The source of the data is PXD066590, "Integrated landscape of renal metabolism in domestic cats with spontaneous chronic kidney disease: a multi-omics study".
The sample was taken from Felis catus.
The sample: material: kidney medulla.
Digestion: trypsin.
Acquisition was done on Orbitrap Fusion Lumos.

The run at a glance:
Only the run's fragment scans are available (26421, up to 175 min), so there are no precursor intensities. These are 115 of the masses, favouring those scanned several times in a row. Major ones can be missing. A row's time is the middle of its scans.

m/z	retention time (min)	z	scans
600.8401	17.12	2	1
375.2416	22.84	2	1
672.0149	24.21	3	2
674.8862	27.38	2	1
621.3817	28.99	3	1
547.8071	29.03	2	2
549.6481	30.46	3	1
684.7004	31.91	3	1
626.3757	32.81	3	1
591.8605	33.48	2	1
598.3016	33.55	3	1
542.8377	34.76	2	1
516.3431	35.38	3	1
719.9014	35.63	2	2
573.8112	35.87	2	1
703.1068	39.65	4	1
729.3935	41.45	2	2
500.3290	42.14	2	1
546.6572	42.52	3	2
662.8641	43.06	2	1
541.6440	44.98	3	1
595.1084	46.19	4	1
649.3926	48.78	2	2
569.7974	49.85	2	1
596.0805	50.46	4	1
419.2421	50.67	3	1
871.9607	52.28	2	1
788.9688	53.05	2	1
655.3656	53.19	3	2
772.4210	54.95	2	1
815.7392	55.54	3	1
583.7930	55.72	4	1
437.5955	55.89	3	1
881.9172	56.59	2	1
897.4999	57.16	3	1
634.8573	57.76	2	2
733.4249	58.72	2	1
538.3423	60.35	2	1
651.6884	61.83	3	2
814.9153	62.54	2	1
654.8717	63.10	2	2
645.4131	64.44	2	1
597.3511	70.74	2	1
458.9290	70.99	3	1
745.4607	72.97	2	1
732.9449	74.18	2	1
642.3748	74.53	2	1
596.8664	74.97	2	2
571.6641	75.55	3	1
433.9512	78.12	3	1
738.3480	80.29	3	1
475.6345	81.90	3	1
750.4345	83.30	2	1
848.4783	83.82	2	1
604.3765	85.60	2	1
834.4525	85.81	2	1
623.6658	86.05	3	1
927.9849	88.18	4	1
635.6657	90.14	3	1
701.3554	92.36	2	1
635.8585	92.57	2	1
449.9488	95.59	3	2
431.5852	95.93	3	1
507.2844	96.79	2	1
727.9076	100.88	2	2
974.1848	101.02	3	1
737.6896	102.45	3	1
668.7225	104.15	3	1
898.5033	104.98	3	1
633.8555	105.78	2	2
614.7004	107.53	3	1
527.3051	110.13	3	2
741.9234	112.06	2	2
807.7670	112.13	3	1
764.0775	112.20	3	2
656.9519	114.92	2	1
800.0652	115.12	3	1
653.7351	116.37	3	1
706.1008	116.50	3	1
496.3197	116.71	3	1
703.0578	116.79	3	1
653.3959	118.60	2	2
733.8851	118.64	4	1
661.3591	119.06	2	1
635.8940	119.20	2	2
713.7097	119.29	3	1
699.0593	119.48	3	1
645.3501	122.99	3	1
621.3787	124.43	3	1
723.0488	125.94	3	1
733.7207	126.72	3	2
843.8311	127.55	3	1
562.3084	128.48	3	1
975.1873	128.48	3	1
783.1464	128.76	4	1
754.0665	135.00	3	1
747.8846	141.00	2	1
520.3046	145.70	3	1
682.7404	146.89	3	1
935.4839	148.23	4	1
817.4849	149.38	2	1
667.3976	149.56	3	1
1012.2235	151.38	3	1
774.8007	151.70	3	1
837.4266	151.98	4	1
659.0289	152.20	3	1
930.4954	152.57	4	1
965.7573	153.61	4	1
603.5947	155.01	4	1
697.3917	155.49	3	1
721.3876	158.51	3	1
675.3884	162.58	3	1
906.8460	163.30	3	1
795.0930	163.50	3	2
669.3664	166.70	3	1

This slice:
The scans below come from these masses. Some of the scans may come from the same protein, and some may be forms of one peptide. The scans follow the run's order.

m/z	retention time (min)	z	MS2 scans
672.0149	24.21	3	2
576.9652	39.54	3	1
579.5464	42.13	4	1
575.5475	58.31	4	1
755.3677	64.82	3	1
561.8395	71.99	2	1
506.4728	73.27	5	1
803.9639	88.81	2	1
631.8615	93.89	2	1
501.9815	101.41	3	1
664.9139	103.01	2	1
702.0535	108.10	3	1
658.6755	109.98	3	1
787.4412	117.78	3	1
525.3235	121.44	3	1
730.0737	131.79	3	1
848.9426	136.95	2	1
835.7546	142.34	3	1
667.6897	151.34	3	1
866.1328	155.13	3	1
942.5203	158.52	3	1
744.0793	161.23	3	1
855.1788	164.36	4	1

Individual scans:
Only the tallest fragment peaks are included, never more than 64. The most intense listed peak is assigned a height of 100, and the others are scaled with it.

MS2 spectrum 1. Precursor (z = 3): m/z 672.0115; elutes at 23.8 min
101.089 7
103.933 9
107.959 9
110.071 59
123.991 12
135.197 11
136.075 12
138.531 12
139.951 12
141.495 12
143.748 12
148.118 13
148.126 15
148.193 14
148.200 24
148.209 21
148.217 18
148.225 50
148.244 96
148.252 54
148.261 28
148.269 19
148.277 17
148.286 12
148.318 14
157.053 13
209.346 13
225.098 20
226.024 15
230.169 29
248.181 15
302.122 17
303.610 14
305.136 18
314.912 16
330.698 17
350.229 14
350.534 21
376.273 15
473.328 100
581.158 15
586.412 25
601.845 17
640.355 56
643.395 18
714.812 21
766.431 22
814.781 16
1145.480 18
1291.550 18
Ions assigned:
- y1, 376.273
- y2, 473.328
- y3, 586.412
- b2, 225.098
- b12, 1291.550
- b13(2+), 714.812
- b11-H2O, 1145.480
- H immonium, 110.071
- Y immonium, 136.075
- whole tag, 230.169
Putative IDs: {"HSQSYSLSEGSQHLPK[TMT6plex]": "likely, 75%"}
From: Annexin (ANXA13, A0ABI7YC11), if the peptide is right

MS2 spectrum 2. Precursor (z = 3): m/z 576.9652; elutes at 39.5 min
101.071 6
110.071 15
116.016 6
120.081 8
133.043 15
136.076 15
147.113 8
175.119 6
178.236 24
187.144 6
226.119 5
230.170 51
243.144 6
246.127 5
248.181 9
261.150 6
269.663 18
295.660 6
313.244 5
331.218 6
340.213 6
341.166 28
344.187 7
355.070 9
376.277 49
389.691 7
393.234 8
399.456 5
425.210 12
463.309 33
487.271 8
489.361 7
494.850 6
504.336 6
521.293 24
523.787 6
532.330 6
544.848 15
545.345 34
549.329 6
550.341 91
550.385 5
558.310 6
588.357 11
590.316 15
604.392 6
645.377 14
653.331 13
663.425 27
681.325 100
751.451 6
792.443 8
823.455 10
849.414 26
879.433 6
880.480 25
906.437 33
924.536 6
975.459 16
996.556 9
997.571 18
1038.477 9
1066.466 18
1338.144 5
Ions assigned:
- y1, 376.277
- y2, 463.309
- y3, 550.341
- y4, 663.425
- y5, 823.455
- y6, 880.480
- b1, 393.234
- b2, 521.293
- b3, 681.325
- b5, 849.414
- b6, 906.437
- b7, 1066.466
- y3-H2O, 532.330
- a3, 653.331
- a7, 1038.477
- internal PAG, 226.119
- Q immonium, 101.071
- C(cam) immonium, 133.043
- Y immonium, 136.076
- whole tag, 230.170
Putative IDs: {"[TMT6plex]-YQC[Carbamidomethyl]PAGC[Carbamidomethyl]LSSK[TMT6plex]": "near certain, 99%"}
From: LCCL domain-containing protein (CRISPLD2, A0ABI7WHY0)

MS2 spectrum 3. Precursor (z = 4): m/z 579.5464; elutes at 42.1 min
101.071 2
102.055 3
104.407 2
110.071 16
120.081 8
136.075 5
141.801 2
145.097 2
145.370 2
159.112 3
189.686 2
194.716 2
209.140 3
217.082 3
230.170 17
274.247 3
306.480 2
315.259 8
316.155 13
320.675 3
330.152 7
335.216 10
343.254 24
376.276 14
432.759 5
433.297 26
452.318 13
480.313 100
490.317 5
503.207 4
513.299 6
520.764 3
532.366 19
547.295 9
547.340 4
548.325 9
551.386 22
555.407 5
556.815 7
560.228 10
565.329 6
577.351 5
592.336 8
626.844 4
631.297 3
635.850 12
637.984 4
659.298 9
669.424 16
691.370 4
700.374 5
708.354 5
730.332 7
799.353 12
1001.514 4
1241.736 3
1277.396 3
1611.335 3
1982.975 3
Ions assigned:
- y1, 376.276
- y2, 433.297
- y3, 532.366
- y4, 669.424
- y4(2+), 335.216
- y8(2+), 513.299
- y9(2+), 556.815
- y10(2+), 592.336
- y11(2+), 635.850
- y12(2+), 700.374
- b4, 503.207
- b5, 560.228
- b6, 659.298
- b6(2+), 330.152
- b7, 730.332
- y11-H2O(2+), 626.844
- y12-H2O(2+), 691.370
- b8-H2O, 799.353
- E immonium, 102.055
- H immonium, 110.071
- F immonium, 120.081
- whole tag, 230.170
Putative IDs: {"HAFM[Oxidation]GVASVESASGEAVHVGK[TMT6plex]": "near certain, 99%"}
From: Alpha-2-HS-glycoprotein (AHSG, A0ABI7YYG7)

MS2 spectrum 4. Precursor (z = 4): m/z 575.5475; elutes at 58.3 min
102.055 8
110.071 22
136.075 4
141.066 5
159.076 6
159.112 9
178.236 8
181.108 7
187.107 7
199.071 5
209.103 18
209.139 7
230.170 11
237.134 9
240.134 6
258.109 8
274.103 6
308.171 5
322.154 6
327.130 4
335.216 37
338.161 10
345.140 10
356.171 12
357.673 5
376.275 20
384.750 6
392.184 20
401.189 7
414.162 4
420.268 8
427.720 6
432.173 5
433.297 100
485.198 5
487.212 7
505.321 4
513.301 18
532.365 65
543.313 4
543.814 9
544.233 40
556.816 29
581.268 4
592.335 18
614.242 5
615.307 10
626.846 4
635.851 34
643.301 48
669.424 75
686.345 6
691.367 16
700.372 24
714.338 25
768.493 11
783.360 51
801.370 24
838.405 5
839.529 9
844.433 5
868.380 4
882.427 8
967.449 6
Against scan 3, the neutral mass is about 16.00 Da lighter. Recurring here: scan 3's y3, y4, y4(2+), y8(2+), y9(2+), y10(2+), y11(2+) and y12(2+). Moved by the same mass, divided by the ion's charge: scan 3's b4 to 487.212, b5 to 544.233, b6 to 643.301, b6(2+) to 322.154, b7 to 714.338.
Ions assigned:
- y1, 376.275
- y2, 433.297
- y3, 532.365
- y4, 669.424
- y4(2+), 335.216
- y5, 768.493
- y5(2+), 384.750
- y6, 839.529
- y6(2+), 420.268
- y8(2+), 513.301
- y9(2+), 556.816
- y10(2+), 592.335
- y11(2+), 635.851
- y12(2+), 700.372
- b2, 209.103
- b3, 356.171
- b4, 487.212
- b5, 544.233
- b6, 643.301
- b6(2+), 322.154
- b7, 714.338
- b7(2+), 357.673
- b8, 801.370
- b8(2+), 401.189
- y11-H2O(2+), 626.846
- y12-H2O(2+), 691.367
- b3-H2O, 338.161
- b8-H2O, 783.360
- b8-H2O(2+), 392.184
- b9-H2O, 882.427
- a2, 181.108
- a6, 615.307
- a7, 686.345
- internal AS-H2O, 141.066
- internal AS, 159.076
- internal SV-CO, 159.112
- internal SV, 187.107
- internal VH-CO, 209.139
- internal VH, 237.134
- internal GEA, 258.109
- internal SGE, 274.103
- internal AVH, 308.171
- internal ASGE, 345.140
- E immonium, 102.055
- H immonium, 110.071
- whole tag, 230.170
Putative IDs: {"HAFMGVASVESASGEAVHVGK[TMT6plex]": "near certain, 99%"}
From: Alpha-2-HS-glycoprotein (AHSG, A0ABI7YYG7)

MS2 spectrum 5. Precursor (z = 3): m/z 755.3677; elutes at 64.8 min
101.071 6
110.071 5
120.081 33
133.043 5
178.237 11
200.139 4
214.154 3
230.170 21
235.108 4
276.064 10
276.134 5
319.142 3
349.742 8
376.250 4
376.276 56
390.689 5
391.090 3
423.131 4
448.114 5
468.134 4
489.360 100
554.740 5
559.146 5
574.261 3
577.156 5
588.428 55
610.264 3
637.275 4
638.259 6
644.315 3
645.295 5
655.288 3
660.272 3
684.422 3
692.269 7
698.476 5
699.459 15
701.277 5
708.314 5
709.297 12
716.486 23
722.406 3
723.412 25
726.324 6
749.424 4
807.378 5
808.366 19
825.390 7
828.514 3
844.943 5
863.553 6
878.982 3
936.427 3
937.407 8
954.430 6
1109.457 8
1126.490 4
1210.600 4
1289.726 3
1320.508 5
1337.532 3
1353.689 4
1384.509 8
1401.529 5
Ions assigned:
- y1, 376.276
- y2, 489.360
- y3, 588.428
- y4, 716.486
- y5, 863.553
- b5, 655.288
- b6, 726.324
- b7, 825.390
- b8, 954.430
- b10, 1126.490
- b12, 1401.529
- b12(2+), 701.277
- y4-H2O, 698.476
- y4-NH3, 699.459
- b5-H2O, 637.275
- b5-NH3, 638.259
- b5-H2O(2+), 319.142
- b6-H2O, 708.314
- b6-NH3, 709.297
- b7-H2O, 807.378
- b7-NH3, 808.366
- b8-H2O, 936.427
- b8-NH3, 937.407
- b10-NH3, 1109.457
- b10-H2O(2+), 554.740
- b12-NH3, 1384.509
- b12-H2O(2+), 692.269
- a1, 101.071
- a2, 214.154
- internal DC[Carbamidomethyl], 276.064
- internal FQ, 276.134
- internal DC[Carbamidomethyl]D, 391.090
- internal C[Carbamidomethyl]DF, 423.131
- internal GDC[Carbamidomethyl]D, 448.114
- H immonium, 110.071
- F immonium, 120.081
- C(cam) immonium, 133.043
- whole tag, 230.170
Putative IDs: {"QLM[Oxidation]EHAVEGDC[Carbamidomethyl]DFQVLK[TMT6plex]": "near certain, 99%"}
From: Alpha-2-HS-glycoprotein (AHSG, A0ABI7YYG7)

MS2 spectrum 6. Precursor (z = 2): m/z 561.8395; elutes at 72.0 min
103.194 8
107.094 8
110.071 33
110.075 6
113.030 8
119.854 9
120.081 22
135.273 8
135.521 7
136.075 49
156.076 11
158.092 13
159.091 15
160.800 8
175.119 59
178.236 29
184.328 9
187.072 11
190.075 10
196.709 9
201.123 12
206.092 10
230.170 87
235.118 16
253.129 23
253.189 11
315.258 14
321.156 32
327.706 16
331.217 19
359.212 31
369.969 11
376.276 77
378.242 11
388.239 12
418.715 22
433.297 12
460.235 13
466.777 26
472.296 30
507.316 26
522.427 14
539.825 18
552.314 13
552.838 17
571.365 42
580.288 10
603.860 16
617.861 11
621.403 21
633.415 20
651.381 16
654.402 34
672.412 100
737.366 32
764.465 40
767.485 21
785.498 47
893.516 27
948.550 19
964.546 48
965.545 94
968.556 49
Ions assigned:
- y1, 175.119
- y4, 552.314
- y5, 651.381
- y6, 764.465
- b1, 359.212
- b2, 472.296
- b3, 571.365
- b4, 672.412
- b5, 785.498
- y1-NH3, 158.092
- y2-NH3, 321.156
- b4-H2O, 654.402
- b5-H2O, 767.485
- a1, 331.217
- parent-H2O(2+), 552.838
- Y immonium, 136.075
- whole tag, 230.170
Putative IDs: {"[TMT6plex]-ELVTLYR": "near certain, 99%"}
From: PH domain-containing protein (PLEKHO2, A0ABI7ZH29)

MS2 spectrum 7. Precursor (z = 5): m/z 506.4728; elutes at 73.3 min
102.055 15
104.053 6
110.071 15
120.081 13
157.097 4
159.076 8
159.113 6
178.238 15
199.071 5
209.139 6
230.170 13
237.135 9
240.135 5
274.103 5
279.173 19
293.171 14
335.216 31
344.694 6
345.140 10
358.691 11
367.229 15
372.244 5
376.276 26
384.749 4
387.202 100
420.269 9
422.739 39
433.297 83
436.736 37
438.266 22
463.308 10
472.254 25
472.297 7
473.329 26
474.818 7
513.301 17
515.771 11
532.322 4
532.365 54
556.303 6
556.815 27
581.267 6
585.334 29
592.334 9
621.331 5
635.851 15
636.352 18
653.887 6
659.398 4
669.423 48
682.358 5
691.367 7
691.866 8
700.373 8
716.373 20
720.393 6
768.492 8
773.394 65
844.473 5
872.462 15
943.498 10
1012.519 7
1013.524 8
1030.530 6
Compared with scan 4, this peptide measures about 229.17 Da heavier. Shared peaks include scan 4's y5, y5(2+), y6(2+), y8(2+), y9(2+), y10(2+), y11(2+) and y12(2+). Shifted by that mass: scan 4's b2 to 438.266, b3 to 585.334, b4 to 716.373, b5 to 773.394, b6 to 872.462.
Ions assigned:
- y1, 376.276
- y2, 433.297
- y3, 532.365
- y4, 669.423
- y4(2+), 335.216
- y5, 768.492
- y5(2+), 384.749
- y6(2+), 420.269
- y8(2+), 513.301
- y9(2+), 556.815
- y10(2+), 592.334
- y11(2+), 635.851
- y12(2+), 700.373
- b1, 367.229
- b2, 438.266
- b3, 585.334
- b3(2+), 293.171
- b4, 716.373
- b4(2+), 358.691
- b5, 773.394
- b5(2+), 387.202
- b6, 872.462
- b6(2+), 436.736
- b7, 943.498
- b7(2+), 472.254
- b8, 1030.530
- b8(2+), 515.771
- y12-H2O(2+), 691.367
- y12-NH3(2+), 691.866
- b8-H2O, 1012.519
- b9-H2O(2+), 556.303
- a6, 844.473
- internal GV, 157.097
- internal AS, 159.076
- internal VH-CO, 209.139
- internal VH, 237.135
- internal SGE, 274.103
- internal ASGE, 345.140
- E immonium, 102.055
- M immonium, 104.053
- H immonium, 110.071
- F immonium, 120.081
- whole tag, 230.170
- y11(2+) M+1, 636.352
- b8-H2O M+1, 1013.524
Putative IDs: {"[TMT6plex]-HAFMGVASVESASGEAVHVGK[TMT6plex]": "near certain, 99%"}
From: Alpha-2-HS-glycoprotein (AHSG, A0ABI7YYG7)

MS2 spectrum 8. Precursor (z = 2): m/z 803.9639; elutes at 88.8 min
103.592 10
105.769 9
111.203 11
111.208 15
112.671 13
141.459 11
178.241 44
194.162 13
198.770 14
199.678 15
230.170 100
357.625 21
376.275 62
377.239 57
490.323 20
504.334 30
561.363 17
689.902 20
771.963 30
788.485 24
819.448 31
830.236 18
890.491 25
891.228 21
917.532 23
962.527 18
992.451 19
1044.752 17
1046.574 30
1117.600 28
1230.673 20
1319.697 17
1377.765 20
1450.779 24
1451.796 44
Ions assigned:
- y1, 376.275
- y3, 504.334
- y7, 788.485
- y8, 917.532
- y9, 1046.574
- y10, 1117.600
- y11, 1230.673
- b1, 377.239
- b2, 490.323
- b3, 561.363
- b5, 819.448
- b6, 890.491
- whole tag, 230.170
Putative IDs: {"[TMT6plex]-FIAEEAAAAGAK[TMT6plex]": "near certain, 99%"}
From: Inositol-1-monophosphatase (IMPA2, A0ABI7WB41)

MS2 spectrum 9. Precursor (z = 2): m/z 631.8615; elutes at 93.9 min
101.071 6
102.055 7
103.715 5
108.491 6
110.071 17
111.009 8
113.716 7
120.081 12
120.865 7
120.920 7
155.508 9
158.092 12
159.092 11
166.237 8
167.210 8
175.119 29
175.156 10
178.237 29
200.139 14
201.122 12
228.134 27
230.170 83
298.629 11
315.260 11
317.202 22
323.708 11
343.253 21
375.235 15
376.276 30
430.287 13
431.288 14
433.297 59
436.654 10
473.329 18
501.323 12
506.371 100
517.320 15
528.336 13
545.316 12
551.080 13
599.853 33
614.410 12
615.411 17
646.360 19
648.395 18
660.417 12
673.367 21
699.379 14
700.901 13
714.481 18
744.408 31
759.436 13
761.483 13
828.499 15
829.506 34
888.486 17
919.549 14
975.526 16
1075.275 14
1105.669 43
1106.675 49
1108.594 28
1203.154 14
Ions assigned:
- y1, 175.119
- y3, 375.235
- b1, 317.202
- b2, 430.287
- b3, 517.320
- b4, 646.360
- b6, 888.486
- b7, 975.526
- y1-NH3, 158.092
- E immonium, 102.055
- whole tag, 230.170
Putative IDs: {"[TMT6plex]-SLSELESLR": "very likely, 90%"}
From: Oxysterol-binding protein (OSBP, A0ABI8APW9)

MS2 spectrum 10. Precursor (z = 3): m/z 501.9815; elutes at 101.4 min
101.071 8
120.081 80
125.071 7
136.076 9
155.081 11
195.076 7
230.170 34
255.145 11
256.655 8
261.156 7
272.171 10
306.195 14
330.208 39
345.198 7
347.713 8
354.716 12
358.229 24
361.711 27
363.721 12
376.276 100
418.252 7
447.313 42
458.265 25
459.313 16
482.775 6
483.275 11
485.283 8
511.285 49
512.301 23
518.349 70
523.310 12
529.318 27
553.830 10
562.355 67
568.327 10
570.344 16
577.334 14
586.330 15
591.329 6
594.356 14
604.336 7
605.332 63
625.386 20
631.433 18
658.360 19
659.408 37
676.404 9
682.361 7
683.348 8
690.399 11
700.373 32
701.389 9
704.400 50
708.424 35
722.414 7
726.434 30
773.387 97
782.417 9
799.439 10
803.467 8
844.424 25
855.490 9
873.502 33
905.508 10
Ions assigned:
- y1, 376.276
- y2, 447.313
- y3, 518.349
- y4, 631.433
- b1, 358.229
- b3, 512.301
- b4, 625.386
- b5, 726.434
- b6, 873.502
- b5-H2O, 708.424
- b6-H2O, 855.490
- Q immonium, 101.071
- F immonium, 120.081
- whole tag, 230.170
Putative IDs: {"[TMT6plex]-QPGITFIAAK[TMT6plex]": "near certain, 99%"}
From: Cathepsin D (A0ABI7W5T3)

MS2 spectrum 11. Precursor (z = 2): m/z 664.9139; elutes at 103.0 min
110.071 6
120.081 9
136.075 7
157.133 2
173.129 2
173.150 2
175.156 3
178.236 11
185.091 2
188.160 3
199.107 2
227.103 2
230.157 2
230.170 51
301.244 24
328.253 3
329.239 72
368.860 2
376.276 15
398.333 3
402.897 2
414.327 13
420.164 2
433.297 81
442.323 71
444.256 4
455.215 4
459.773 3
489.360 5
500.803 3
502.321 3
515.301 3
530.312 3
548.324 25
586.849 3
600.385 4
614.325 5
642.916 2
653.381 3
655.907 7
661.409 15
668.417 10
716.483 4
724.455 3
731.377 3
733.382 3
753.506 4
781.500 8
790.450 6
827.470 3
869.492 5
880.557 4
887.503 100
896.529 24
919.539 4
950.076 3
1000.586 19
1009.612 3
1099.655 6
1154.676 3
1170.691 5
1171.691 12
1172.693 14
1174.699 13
Ions assigned: none
Putative IDs: no reliable match

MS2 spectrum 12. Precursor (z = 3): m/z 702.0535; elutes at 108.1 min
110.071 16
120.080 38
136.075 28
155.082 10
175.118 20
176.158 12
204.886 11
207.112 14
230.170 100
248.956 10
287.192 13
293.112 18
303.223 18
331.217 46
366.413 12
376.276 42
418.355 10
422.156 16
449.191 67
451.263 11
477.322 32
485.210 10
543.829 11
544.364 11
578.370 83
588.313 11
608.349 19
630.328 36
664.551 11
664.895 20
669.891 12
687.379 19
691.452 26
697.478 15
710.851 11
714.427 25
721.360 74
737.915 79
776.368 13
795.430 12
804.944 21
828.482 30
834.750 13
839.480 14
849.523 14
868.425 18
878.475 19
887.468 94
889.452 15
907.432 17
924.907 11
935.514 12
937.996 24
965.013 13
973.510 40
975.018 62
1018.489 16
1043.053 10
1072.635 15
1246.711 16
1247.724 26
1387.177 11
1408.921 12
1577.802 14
Ions assigned:
- y1, 175.118
- y3, 449.191
- y6, 776.368
- y7, 889.452
- y8, 1018.489
- y10(2+), 737.915
- y11(2+), 795.430
- y13(2+), 887.468
- b1, 331.217
- b4, 630.328
- b6(2+), 543.829
- b7(2+), 608.349
- b8(2+), 664.895
- b9(2+), 714.427
- b11(2+), 828.482
- a1, 303.223
- whole tag, 230.170
Putative IDs: {"[TMT6plex]-TPSDVK[TMT6plex]ELVLDNC[Carbamidomethyl]R": "near certain, 99%"}
From: Acidic leucine-rich nuclear phosphoprotein 32 family member (ANP32A, A0ABI7Z329)

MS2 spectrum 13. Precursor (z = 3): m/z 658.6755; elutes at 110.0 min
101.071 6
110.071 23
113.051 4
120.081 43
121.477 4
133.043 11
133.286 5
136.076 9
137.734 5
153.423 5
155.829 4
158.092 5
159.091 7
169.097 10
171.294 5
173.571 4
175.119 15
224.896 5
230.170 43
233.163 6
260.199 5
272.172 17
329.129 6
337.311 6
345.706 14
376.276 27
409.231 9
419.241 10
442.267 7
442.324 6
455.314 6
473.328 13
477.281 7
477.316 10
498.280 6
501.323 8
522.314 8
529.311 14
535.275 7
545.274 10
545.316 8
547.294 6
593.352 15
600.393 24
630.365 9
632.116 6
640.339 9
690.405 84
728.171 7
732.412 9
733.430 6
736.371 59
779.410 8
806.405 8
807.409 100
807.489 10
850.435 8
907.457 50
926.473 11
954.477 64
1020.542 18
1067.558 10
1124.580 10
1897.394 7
Ions assigned:
- y1, 175.119
- y2, 272.172
- y3, 409.231
- y4, 522.314
- y5, 593.352
- y6, 690.405
- y6(2+), 345.706
- y7, 850.435
- y8, 907.457
- y9, 1020.542
- b4, 736.371
- b5, 807.409
- b6, 954.477
- b7, 1067.558
- b8, 1124.580
- y1-NH3, 158.092
- a5, 779.410
- internal PA, 169.097
- internal C[Carbamidomethyl]PA, 329.129
- internal PAIH, 419.241
- H immonium, 110.071
- F immonium, 120.081
- C(cam) immonium, 133.043
- whole tag, 230.170
Putative IDs: {"[TMT6plex]-EFTEAFLGC[Carbamidomethyl]PAIHPR": "near certain, 99%"}
From: Peptidoglycan recognition protein 2 (PGLYRP2, A0ABI8A178)

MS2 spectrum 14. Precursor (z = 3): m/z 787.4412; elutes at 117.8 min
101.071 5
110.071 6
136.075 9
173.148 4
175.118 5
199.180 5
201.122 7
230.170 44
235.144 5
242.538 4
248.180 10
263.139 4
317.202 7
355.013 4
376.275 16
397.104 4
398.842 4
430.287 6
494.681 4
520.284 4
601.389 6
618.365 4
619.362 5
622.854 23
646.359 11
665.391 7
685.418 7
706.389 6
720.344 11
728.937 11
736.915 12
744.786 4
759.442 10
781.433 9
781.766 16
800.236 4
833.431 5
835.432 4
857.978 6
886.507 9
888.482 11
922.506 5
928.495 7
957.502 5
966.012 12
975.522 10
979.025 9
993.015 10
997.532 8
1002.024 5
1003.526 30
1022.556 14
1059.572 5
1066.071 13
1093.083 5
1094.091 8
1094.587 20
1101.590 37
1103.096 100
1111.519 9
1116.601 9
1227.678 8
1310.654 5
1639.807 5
Compared with scan 9, this peptide measures about 1097.59 Da heavier. Shared peaks include scan 9's b1, b2, b4, b6 and b7.
Ions assigned:
- y1, 376.275
- y3, 619.362
- y4, 706.389
- y5, 835.432
- y7, 1003.526
- y8, 1116.601
- y11(2+), 736.915
- y13(2+), 857.978
- y14(2+), 922.506
- y15(2+), 966.012
- y16(2+), 1022.556
- b1, 317.202
- b2, 430.287
- b4, 646.359
- b5, 759.442
- b6, 888.482
- b7, 975.522
- b9(2+), 622.854
- b15(2+), 928.495
- b16(2+), 993.015
- b7-H2O, 957.502
- b9-NH3, 1227.678
- a4, 618.365
- parent-H2O(3+), 781.433
- parent-NH3(3+), 781.766
- whole tag, 230.170
Putative IDs: {"[TMT6plex]-SLSELESLRLPAESNEK[TMT6plex]": "near certain, 99%"}
From: Oxysterol-binding protein (OSBP, A0ABI8APW9)

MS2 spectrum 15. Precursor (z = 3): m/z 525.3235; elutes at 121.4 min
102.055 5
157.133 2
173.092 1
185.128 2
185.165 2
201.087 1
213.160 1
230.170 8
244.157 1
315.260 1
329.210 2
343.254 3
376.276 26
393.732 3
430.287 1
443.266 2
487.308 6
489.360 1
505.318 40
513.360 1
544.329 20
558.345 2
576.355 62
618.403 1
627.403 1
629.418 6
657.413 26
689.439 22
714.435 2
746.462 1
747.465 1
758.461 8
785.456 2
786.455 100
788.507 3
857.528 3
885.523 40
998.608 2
Ions assigned:
- y1, 376.276
- y2, 505.318
- y3, 576.355
- y4, 689.439
- y5, 788.507
- b1, 343.254
- b2, 430.287
- b3, 487.308
- b4, 544.329
- b5, 657.413
- b6, 786.455
- b7, 885.523
- b8, 998.608
- y2-H2O(2+), 244.157
- y3-H2O, 558.345
- a1, 315.260
- a5, 629.418
- a6, 758.461
- a7, 857.528
- internal LA-CO, 157.133
- internal AE-CO, 173.092
- internal LA, 185.128
- internal VL-CO, 185.165
- internal AE, 201.087
- internal VL, 213.160
- E immonium, 102.055
- whole tag, 230.170
Putative IDs: {"[TMT6plex]-ISGGLEVLAEK[TMT6plex]": "near certain, 99%"}
From: Acidic leucine-rich nuclear phosphoprotein 32 family member (ANP32A, A0ABI7Z329)
Another precursor seems to contribute: [TMT6plex]-LGINSLQELK[TMT6plex]/3 at m/z 525.00, with y2 489.360, b3 513.360, y3 618.403, b4 627.403, b5 714.435, y4 746.462

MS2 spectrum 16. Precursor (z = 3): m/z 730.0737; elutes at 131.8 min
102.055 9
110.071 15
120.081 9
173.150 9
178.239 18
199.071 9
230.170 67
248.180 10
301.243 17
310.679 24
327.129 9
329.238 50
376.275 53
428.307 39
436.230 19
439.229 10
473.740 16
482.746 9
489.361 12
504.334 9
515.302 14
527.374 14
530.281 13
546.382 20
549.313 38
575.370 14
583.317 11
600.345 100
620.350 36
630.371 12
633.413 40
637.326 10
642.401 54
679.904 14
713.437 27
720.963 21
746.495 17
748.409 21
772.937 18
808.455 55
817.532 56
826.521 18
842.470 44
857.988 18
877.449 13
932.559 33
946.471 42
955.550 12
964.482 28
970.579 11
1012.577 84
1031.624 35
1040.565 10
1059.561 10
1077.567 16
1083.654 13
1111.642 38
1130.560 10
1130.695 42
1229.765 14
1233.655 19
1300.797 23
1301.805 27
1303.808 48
Ions assigned:
- y5, 600.345
- y7, 842.470
- y8, 955.550
- y9, 1012.577
- y10, 1111.642
- b5, 436.230
- b6, 549.313
- b7, 620.350
- b7(2+), 310.679
- b8, 748.409
- b9, 877.449
- b9(2+), 439.229
- b10, 964.482
- b10(2+), 482.746
- b11, 1077.567
- b13, 1233.655
- y5-NH3, 583.317
- b10-H2O, 946.471
- b10-H2O(2+), 473.740
- b11-H2O, 1059.561
- b11-H2O(2+), 530.281
- E immonium, 102.055
- H immonium, 110.071
Putative IDs: {"HAAGVLAQESLVGLLEPINTR": "near certain, 99%"}
From: Hydroxypyruvate isomerase (putative) (HYI, A0ABI8AF89)

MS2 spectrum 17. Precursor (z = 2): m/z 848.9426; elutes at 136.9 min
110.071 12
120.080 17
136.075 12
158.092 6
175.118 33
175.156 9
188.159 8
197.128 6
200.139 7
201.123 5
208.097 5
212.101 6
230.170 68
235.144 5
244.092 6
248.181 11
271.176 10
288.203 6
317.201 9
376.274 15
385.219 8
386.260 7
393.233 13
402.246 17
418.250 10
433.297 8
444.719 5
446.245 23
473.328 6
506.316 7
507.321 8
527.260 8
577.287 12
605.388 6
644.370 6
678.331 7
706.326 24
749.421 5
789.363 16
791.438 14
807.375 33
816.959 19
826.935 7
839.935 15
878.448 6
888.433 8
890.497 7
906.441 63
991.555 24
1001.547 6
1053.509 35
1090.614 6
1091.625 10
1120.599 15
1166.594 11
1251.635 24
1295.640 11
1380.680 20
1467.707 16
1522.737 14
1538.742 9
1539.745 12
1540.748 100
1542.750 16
Ions assigned:
- y1, 175.118
- y2, 288.203
- y3, 402.246
- y5, 644.370
- y6, 791.438
- y8, 991.555
- y9, 1120.599
- y10, 1251.635
- y11, 1380.680
- b1, 317.201
- b2, 446.245
- b3, 577.287
- b4, 706.326
- b5, 807.375
- b6, 906.441
- b7, 1053.509
- b8, 1166.594
- b9, 1295.640
- y1-NH3, 158.092
- y2-NH3, 271.176
- y3-NH3, 385.219
- b5-H2O, 789.363
- b6-H2O, 888.433
- a2, 418.250
- a4, 678.331
- a6, 878.448
- parent-H2O(2+), 839.935
- internal TV, 201.123
- internal EN, 244.092
- F immonium, 120.080
- whole tag, 230.170
Putative IDs: {"[TMT6plex]-SEMETVFLENLR": "near certain, 99%"}
From: Hydroxypyruvate isomerase (putative) (HYI, A0ABI8AF89)

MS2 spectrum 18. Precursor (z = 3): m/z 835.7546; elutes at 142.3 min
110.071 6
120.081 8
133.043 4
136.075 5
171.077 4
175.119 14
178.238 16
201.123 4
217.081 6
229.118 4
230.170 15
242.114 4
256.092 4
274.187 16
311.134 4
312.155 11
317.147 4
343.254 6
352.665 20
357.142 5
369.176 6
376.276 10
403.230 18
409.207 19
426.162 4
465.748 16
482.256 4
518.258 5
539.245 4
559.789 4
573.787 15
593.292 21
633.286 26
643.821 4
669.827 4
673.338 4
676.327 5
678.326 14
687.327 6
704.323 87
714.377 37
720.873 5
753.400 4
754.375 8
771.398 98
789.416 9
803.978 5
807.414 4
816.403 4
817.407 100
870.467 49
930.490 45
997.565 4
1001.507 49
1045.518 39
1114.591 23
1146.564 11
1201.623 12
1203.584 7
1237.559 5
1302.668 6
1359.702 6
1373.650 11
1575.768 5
Ions assigned:
- y1, 175.119
- y2, 274.187
- y3, 403.230
- y4, 518.258
- y6, 714.377
- y7, 771.398
- y8, 870.467
- y9, 1001.507
- y10, 1114.591
- y11, 1201.623
- y12, 1302.668
- y13, 1359.702
- y15, 1575.768
- b4, 633.286
- b5, 704.323
- b6, 817.407
- b7, 930.490
- b8, 1045.518
- b9, 1146.564
- b10, 1203.584
- y7-NH3, 754.375
- b12-H2O, 1373.650
- a5, 676.327
- a6, 789.416
- internal SL, 201.123
- internal DT, 217.081
- internal LD, 229.118
- internal PVD, 312.155
- internal GPVD, 369.176
- C(cam) immonium, 133.043
- whole tag, 230.170
Putative IDs: {"[TMT6plex]-GGC[Carbamidomethyl]EAILDTGTSLMVGPVDEVR": "near certain, 99%"}
From: Cathepsin D (A0ABI7W5T3)

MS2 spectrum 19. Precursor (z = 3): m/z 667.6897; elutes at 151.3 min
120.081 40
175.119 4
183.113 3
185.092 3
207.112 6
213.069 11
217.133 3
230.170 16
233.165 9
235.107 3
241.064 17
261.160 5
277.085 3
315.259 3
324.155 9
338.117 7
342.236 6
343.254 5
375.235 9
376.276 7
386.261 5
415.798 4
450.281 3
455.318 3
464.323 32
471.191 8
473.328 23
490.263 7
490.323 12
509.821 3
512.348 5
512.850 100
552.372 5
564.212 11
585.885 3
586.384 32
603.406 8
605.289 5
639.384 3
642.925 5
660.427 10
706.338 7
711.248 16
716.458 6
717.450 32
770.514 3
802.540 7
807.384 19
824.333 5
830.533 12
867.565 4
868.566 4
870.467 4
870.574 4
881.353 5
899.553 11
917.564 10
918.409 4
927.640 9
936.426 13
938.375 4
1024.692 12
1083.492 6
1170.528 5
Ions assigned: none
Putative IDs: unassigned

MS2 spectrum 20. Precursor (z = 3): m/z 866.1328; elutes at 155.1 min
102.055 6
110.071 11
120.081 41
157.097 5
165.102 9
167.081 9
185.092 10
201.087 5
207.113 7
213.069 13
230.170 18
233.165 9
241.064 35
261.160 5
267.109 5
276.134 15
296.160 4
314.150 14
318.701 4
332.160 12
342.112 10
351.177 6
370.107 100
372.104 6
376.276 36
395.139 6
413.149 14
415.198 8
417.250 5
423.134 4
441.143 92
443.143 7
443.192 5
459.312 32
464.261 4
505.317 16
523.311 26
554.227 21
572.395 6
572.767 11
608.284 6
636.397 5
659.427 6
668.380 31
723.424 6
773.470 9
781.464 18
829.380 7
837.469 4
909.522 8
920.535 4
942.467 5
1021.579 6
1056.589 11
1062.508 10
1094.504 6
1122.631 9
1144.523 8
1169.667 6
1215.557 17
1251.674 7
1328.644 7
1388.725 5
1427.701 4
Ions assigned:
- y1, 376.276
- y2, 505.317
- y3, 668.380
- y4, 781.464
- y5, 909.522
- y6, 1056.589
- y7, 1169.667
- b3, 351.177
- b4, 464.261
- b7, 829.380
- b7(2+), 415.198
- b8, 942.467
- b10, 1144.523
- b10(2+), 572.767
- b11, 1215.557
- b11(2+), 608.284
- b12, 1328.644
- b13, 1427.701
- E immonium, 102.055
- H immonium, 110.071
- F immonium, 120.081
- whole tag, 230.170
Putative IDs: {"VNHLYSDLSDALVIFQLYEK[TMT6plex]": "near certain, 99%"}
From: Lymphocyte cytosolic protein 1 (LCP1, A0ABI7ZKA3)

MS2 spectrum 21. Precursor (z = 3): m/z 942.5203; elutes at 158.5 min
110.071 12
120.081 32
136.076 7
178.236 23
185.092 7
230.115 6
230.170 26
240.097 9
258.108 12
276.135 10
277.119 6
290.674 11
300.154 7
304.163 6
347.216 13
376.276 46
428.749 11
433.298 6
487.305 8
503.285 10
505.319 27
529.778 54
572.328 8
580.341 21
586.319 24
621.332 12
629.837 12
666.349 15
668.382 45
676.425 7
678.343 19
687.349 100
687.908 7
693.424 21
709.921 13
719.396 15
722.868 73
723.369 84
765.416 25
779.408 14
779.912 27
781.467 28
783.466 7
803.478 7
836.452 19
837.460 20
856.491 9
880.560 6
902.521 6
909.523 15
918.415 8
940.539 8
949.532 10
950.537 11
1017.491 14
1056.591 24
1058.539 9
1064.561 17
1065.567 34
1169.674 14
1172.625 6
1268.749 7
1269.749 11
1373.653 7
Against scan 20, the neutral mass is about 229.16 Da heavier. The peaks in common include scan 20's y1, y2, y3, y4, y5, y6 and y7. Moved by the same mass, divided by the ion's charge: scan 20's b3 to 580.341, b4 to 693.424, b7 to 1058.539, b7(2+) to 529.778, b10(2+) to 687.349.
Ions assigned:
- y1, 376.276
- y2, 505.319
- y3, 668.382
- y4, 781.467
- y5, 909.523
- y6, 1056.591
- y7, 1169.674
- y8, 1268.749
- b3, 580.341
- b3(2+), 290.674
- b4, 693.424
- b4(2+), 347.216
- b5, 856.491
- b5(2+), 428.749
- b7, 1058.539
- b7(2+), 529.778
- b8(2+), 586.319
- b9(2+), 629.837
- b10(2+), 687.349
- b11(2+), 722.868
- b12(2+), 779.408
- y2-H2O, 487.305
- b10-H2O(2+), 678.343
- internal FQ, 276.135
- internal DAL, 300.154
- H immonium, 110.071
- F immonium, 120.081
- Y immonium, 136.076
- whole tag, 230.170
- b11(2+) M+1, 723.369
- y8 M+1, 1269.749
Putative IDs: {"[TMT6plex]-VNHLYSDLSDALVIFQLYEK[TMT6plex]": "near certain, 99%"}
From: Lymphocyte cytosolic protein 1 (LCP1, A0ABI7ZKA3)

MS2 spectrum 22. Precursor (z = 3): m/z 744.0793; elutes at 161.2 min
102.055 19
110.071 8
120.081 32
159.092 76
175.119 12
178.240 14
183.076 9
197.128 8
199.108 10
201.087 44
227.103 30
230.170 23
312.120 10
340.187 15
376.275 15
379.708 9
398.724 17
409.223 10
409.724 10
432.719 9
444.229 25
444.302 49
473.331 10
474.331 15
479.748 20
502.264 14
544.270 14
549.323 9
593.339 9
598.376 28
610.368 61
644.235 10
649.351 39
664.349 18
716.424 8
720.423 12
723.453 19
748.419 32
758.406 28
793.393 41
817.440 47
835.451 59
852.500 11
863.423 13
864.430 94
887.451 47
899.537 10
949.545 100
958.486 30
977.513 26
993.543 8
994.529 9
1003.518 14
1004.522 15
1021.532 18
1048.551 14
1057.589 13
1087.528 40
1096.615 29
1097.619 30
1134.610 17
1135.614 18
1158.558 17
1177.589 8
Ions assigned:
- y1, 175.119
- y6, 610.368
- y7, 723.453
- y8, 852.500
- y9, 949.545
- y10, 1096.615
- b4, 649.351
- b5, 748.419
- b6, 835.451
- b7, 1021.532
- b8, 1134.610
- y6-NH3, 593.339
- b6-H2O, 817.440
- b7-H2O, 1003.518
- a5, 720.423
- a7, 993.543
- internal PEL, 340.187
- E immonium, 102.055
- F immonium, 120.081
- W immonium, 159.092
- whole tag, 230.170
- b7-H2O M+1, 1004.522
- y10 M+1, 1097.619
- b8 M+1, 1135.614
Putative IDs: {"[TMT6plex]-FSANVSWLFPELPGLPAR": "near certain, 99%"}
From: Hydroxypyruvate isomerase (putative) (HYI, A0ABI8AF89)

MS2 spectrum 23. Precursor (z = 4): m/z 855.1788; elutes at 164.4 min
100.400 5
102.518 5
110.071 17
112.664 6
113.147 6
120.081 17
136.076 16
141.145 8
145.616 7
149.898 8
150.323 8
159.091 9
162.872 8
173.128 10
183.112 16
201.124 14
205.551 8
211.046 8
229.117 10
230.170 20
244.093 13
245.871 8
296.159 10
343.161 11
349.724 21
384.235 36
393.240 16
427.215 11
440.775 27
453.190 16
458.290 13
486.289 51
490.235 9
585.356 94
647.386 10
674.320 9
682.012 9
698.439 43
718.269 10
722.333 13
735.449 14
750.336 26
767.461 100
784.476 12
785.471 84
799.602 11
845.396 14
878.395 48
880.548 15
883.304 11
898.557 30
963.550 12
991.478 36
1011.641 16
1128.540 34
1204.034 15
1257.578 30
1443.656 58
Ions assigned:
- y7, 750.336
- y8, 878.395
- y9, 991.478
- y10, 1128.540
- y11, 1257.578
- y12, 1443.656
- y12(2+), 722.333
- y14(2+), 845.396
- y20(2+), 1204.034
- b4, 486.289
- b5, 585.356
- b6, 698.439
- b7, 785.471
- b8, 898.557
- b9, 1011.641
- b7-H2O, 767.461
- b8-H2O, 880.548
- a4, 458.290
- internal LS-CO, 173.128
- internal LS-H2O, 183.112
- internal LS, 201.124
- internal LD, 229.117
- internal EN, 244.093
- internal ENV, 343.161
- internal WEH, 453.190
- H immonium, 110.071
- F immonium, 120.081
- W immonium, 159.091
- whole tag, 230.170
Putative IDs: {"[TMT6plex]-AGGAVLSILDEMENVFVWEHLQSSEGQSR": "very likely, 90%"}
From: Mannose receptor C type 2 (MRC2, A0ABI7YSA7)

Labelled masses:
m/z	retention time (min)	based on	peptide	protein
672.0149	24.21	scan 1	HSQSYSLSEGSQHLPK[TMT6plex] (uncertain)	ANXA13, if the peptide is right
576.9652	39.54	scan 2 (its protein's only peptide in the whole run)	[TMT6plex]-YQC[Carbamidomethyl]PAGC[Carbamidomethyl]LSSK[TMT6plex]	CRISPLD2 (rests on one peptide)
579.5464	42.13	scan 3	HAFM[Oxidation]GVASVESASGEAVHVGK[TMT6plex]	AHSG
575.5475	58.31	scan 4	HAFMGVASVESASGEAVHVGK[TMT6plex]	AHSG
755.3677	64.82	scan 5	QLM[Oxidation]EHAVEGDC[Carbamidomethyl]DFQVLK[TMT6plex]	AHSG
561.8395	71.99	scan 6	[TMT6plex]-ELVTLYR	PLEKHO2
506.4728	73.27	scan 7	[TMT6plex]-HAFMGVASVESASGEAVHVGK[TMT6plex]	AHSG
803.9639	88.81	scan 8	[TMT6plex]-FIAEEAAAAGAK[TMT6plex]	IMPA2
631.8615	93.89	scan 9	[TMT6plex]-SLSELESLR	OSBP
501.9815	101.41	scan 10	[TMT6plex]-QPGITFIAAK[TMT6plex]	Cathepsin D (A0ABI7W5T3)
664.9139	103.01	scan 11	unlabelled	-
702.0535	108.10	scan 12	[TMT6plex]-TPSDVK[TMT6plex]ELVLDNC[Carbamidomethyl]R	ANP32A
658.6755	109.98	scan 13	[TMT6plex]-EFTEAFLGC[Carbamidomethyl]PAIHPR	PGLYRP2
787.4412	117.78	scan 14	[TMT6plex]-SLSELESLRLPAESNEK[TMT6plex]	OSBP
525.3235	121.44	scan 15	[TMT6plex]-ISGGLEVLAEK[TMT6plex]	ANP32A
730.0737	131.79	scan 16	HAAGVLAQESLVGLLEPINTR	HYI
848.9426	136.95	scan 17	[TMT6plex]-SEMETVFLENLR	HYI
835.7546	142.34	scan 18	[TMT6plex]-GGC[Carbamidomethyl]EAILDTGTSLMVGPVDEVR	Cathepsin D (A0ABI7W5T3)
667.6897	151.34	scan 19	unlabelled	-
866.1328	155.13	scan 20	VNHLYSDLSDALVIFQLYEK[TMT6plex]	LCP1
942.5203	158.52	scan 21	[TMT6plex]-VNHLYSDLSDALVIFQLYEK[TMT6plex]	LCP1
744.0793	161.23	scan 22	[TMT6plex]-FSANVSWLFPELPGLPAR	HYI
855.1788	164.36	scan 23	[TMT6plex]-AGGAVLSILDEMENVFVWEHLQSSEGQSR	MRC2

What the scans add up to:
- Scans 3, 4, 5 and 7: 2 peptides of Alpha-2-HS-glycoprotein (AHSG, A0ABI7YYG7). These scans cover residues 104-120 and 312-332 of its 361 residues.
- Scans 9 and 14: 2 peptides of Oxysterol-binding protein (OSBP, A0ABI8APW9). These scans cover residues 239-255 of its 808 residues.
- Scans 10 and 18: 2 peptides of Cathepsin D (A0ABI7W5T3). These scans cover residues 182-191 and 285-306 of its 409 residues.
- Scans 12 and 15: 2 peptides of Acidic leucine-rich nuclear phosphoprotein 32 family member (ANP32A, A0ABI7Z329). These scans cover residues 15-28 and 76-86 of its 257 residues.
- Scans 16, 17 and 22: 3 peptides of Hydroxypyruvate isomerase (putative) (HYI, A0ABI8AF89). These scans cover residues 6-23 and 209-241 of its 363 residues.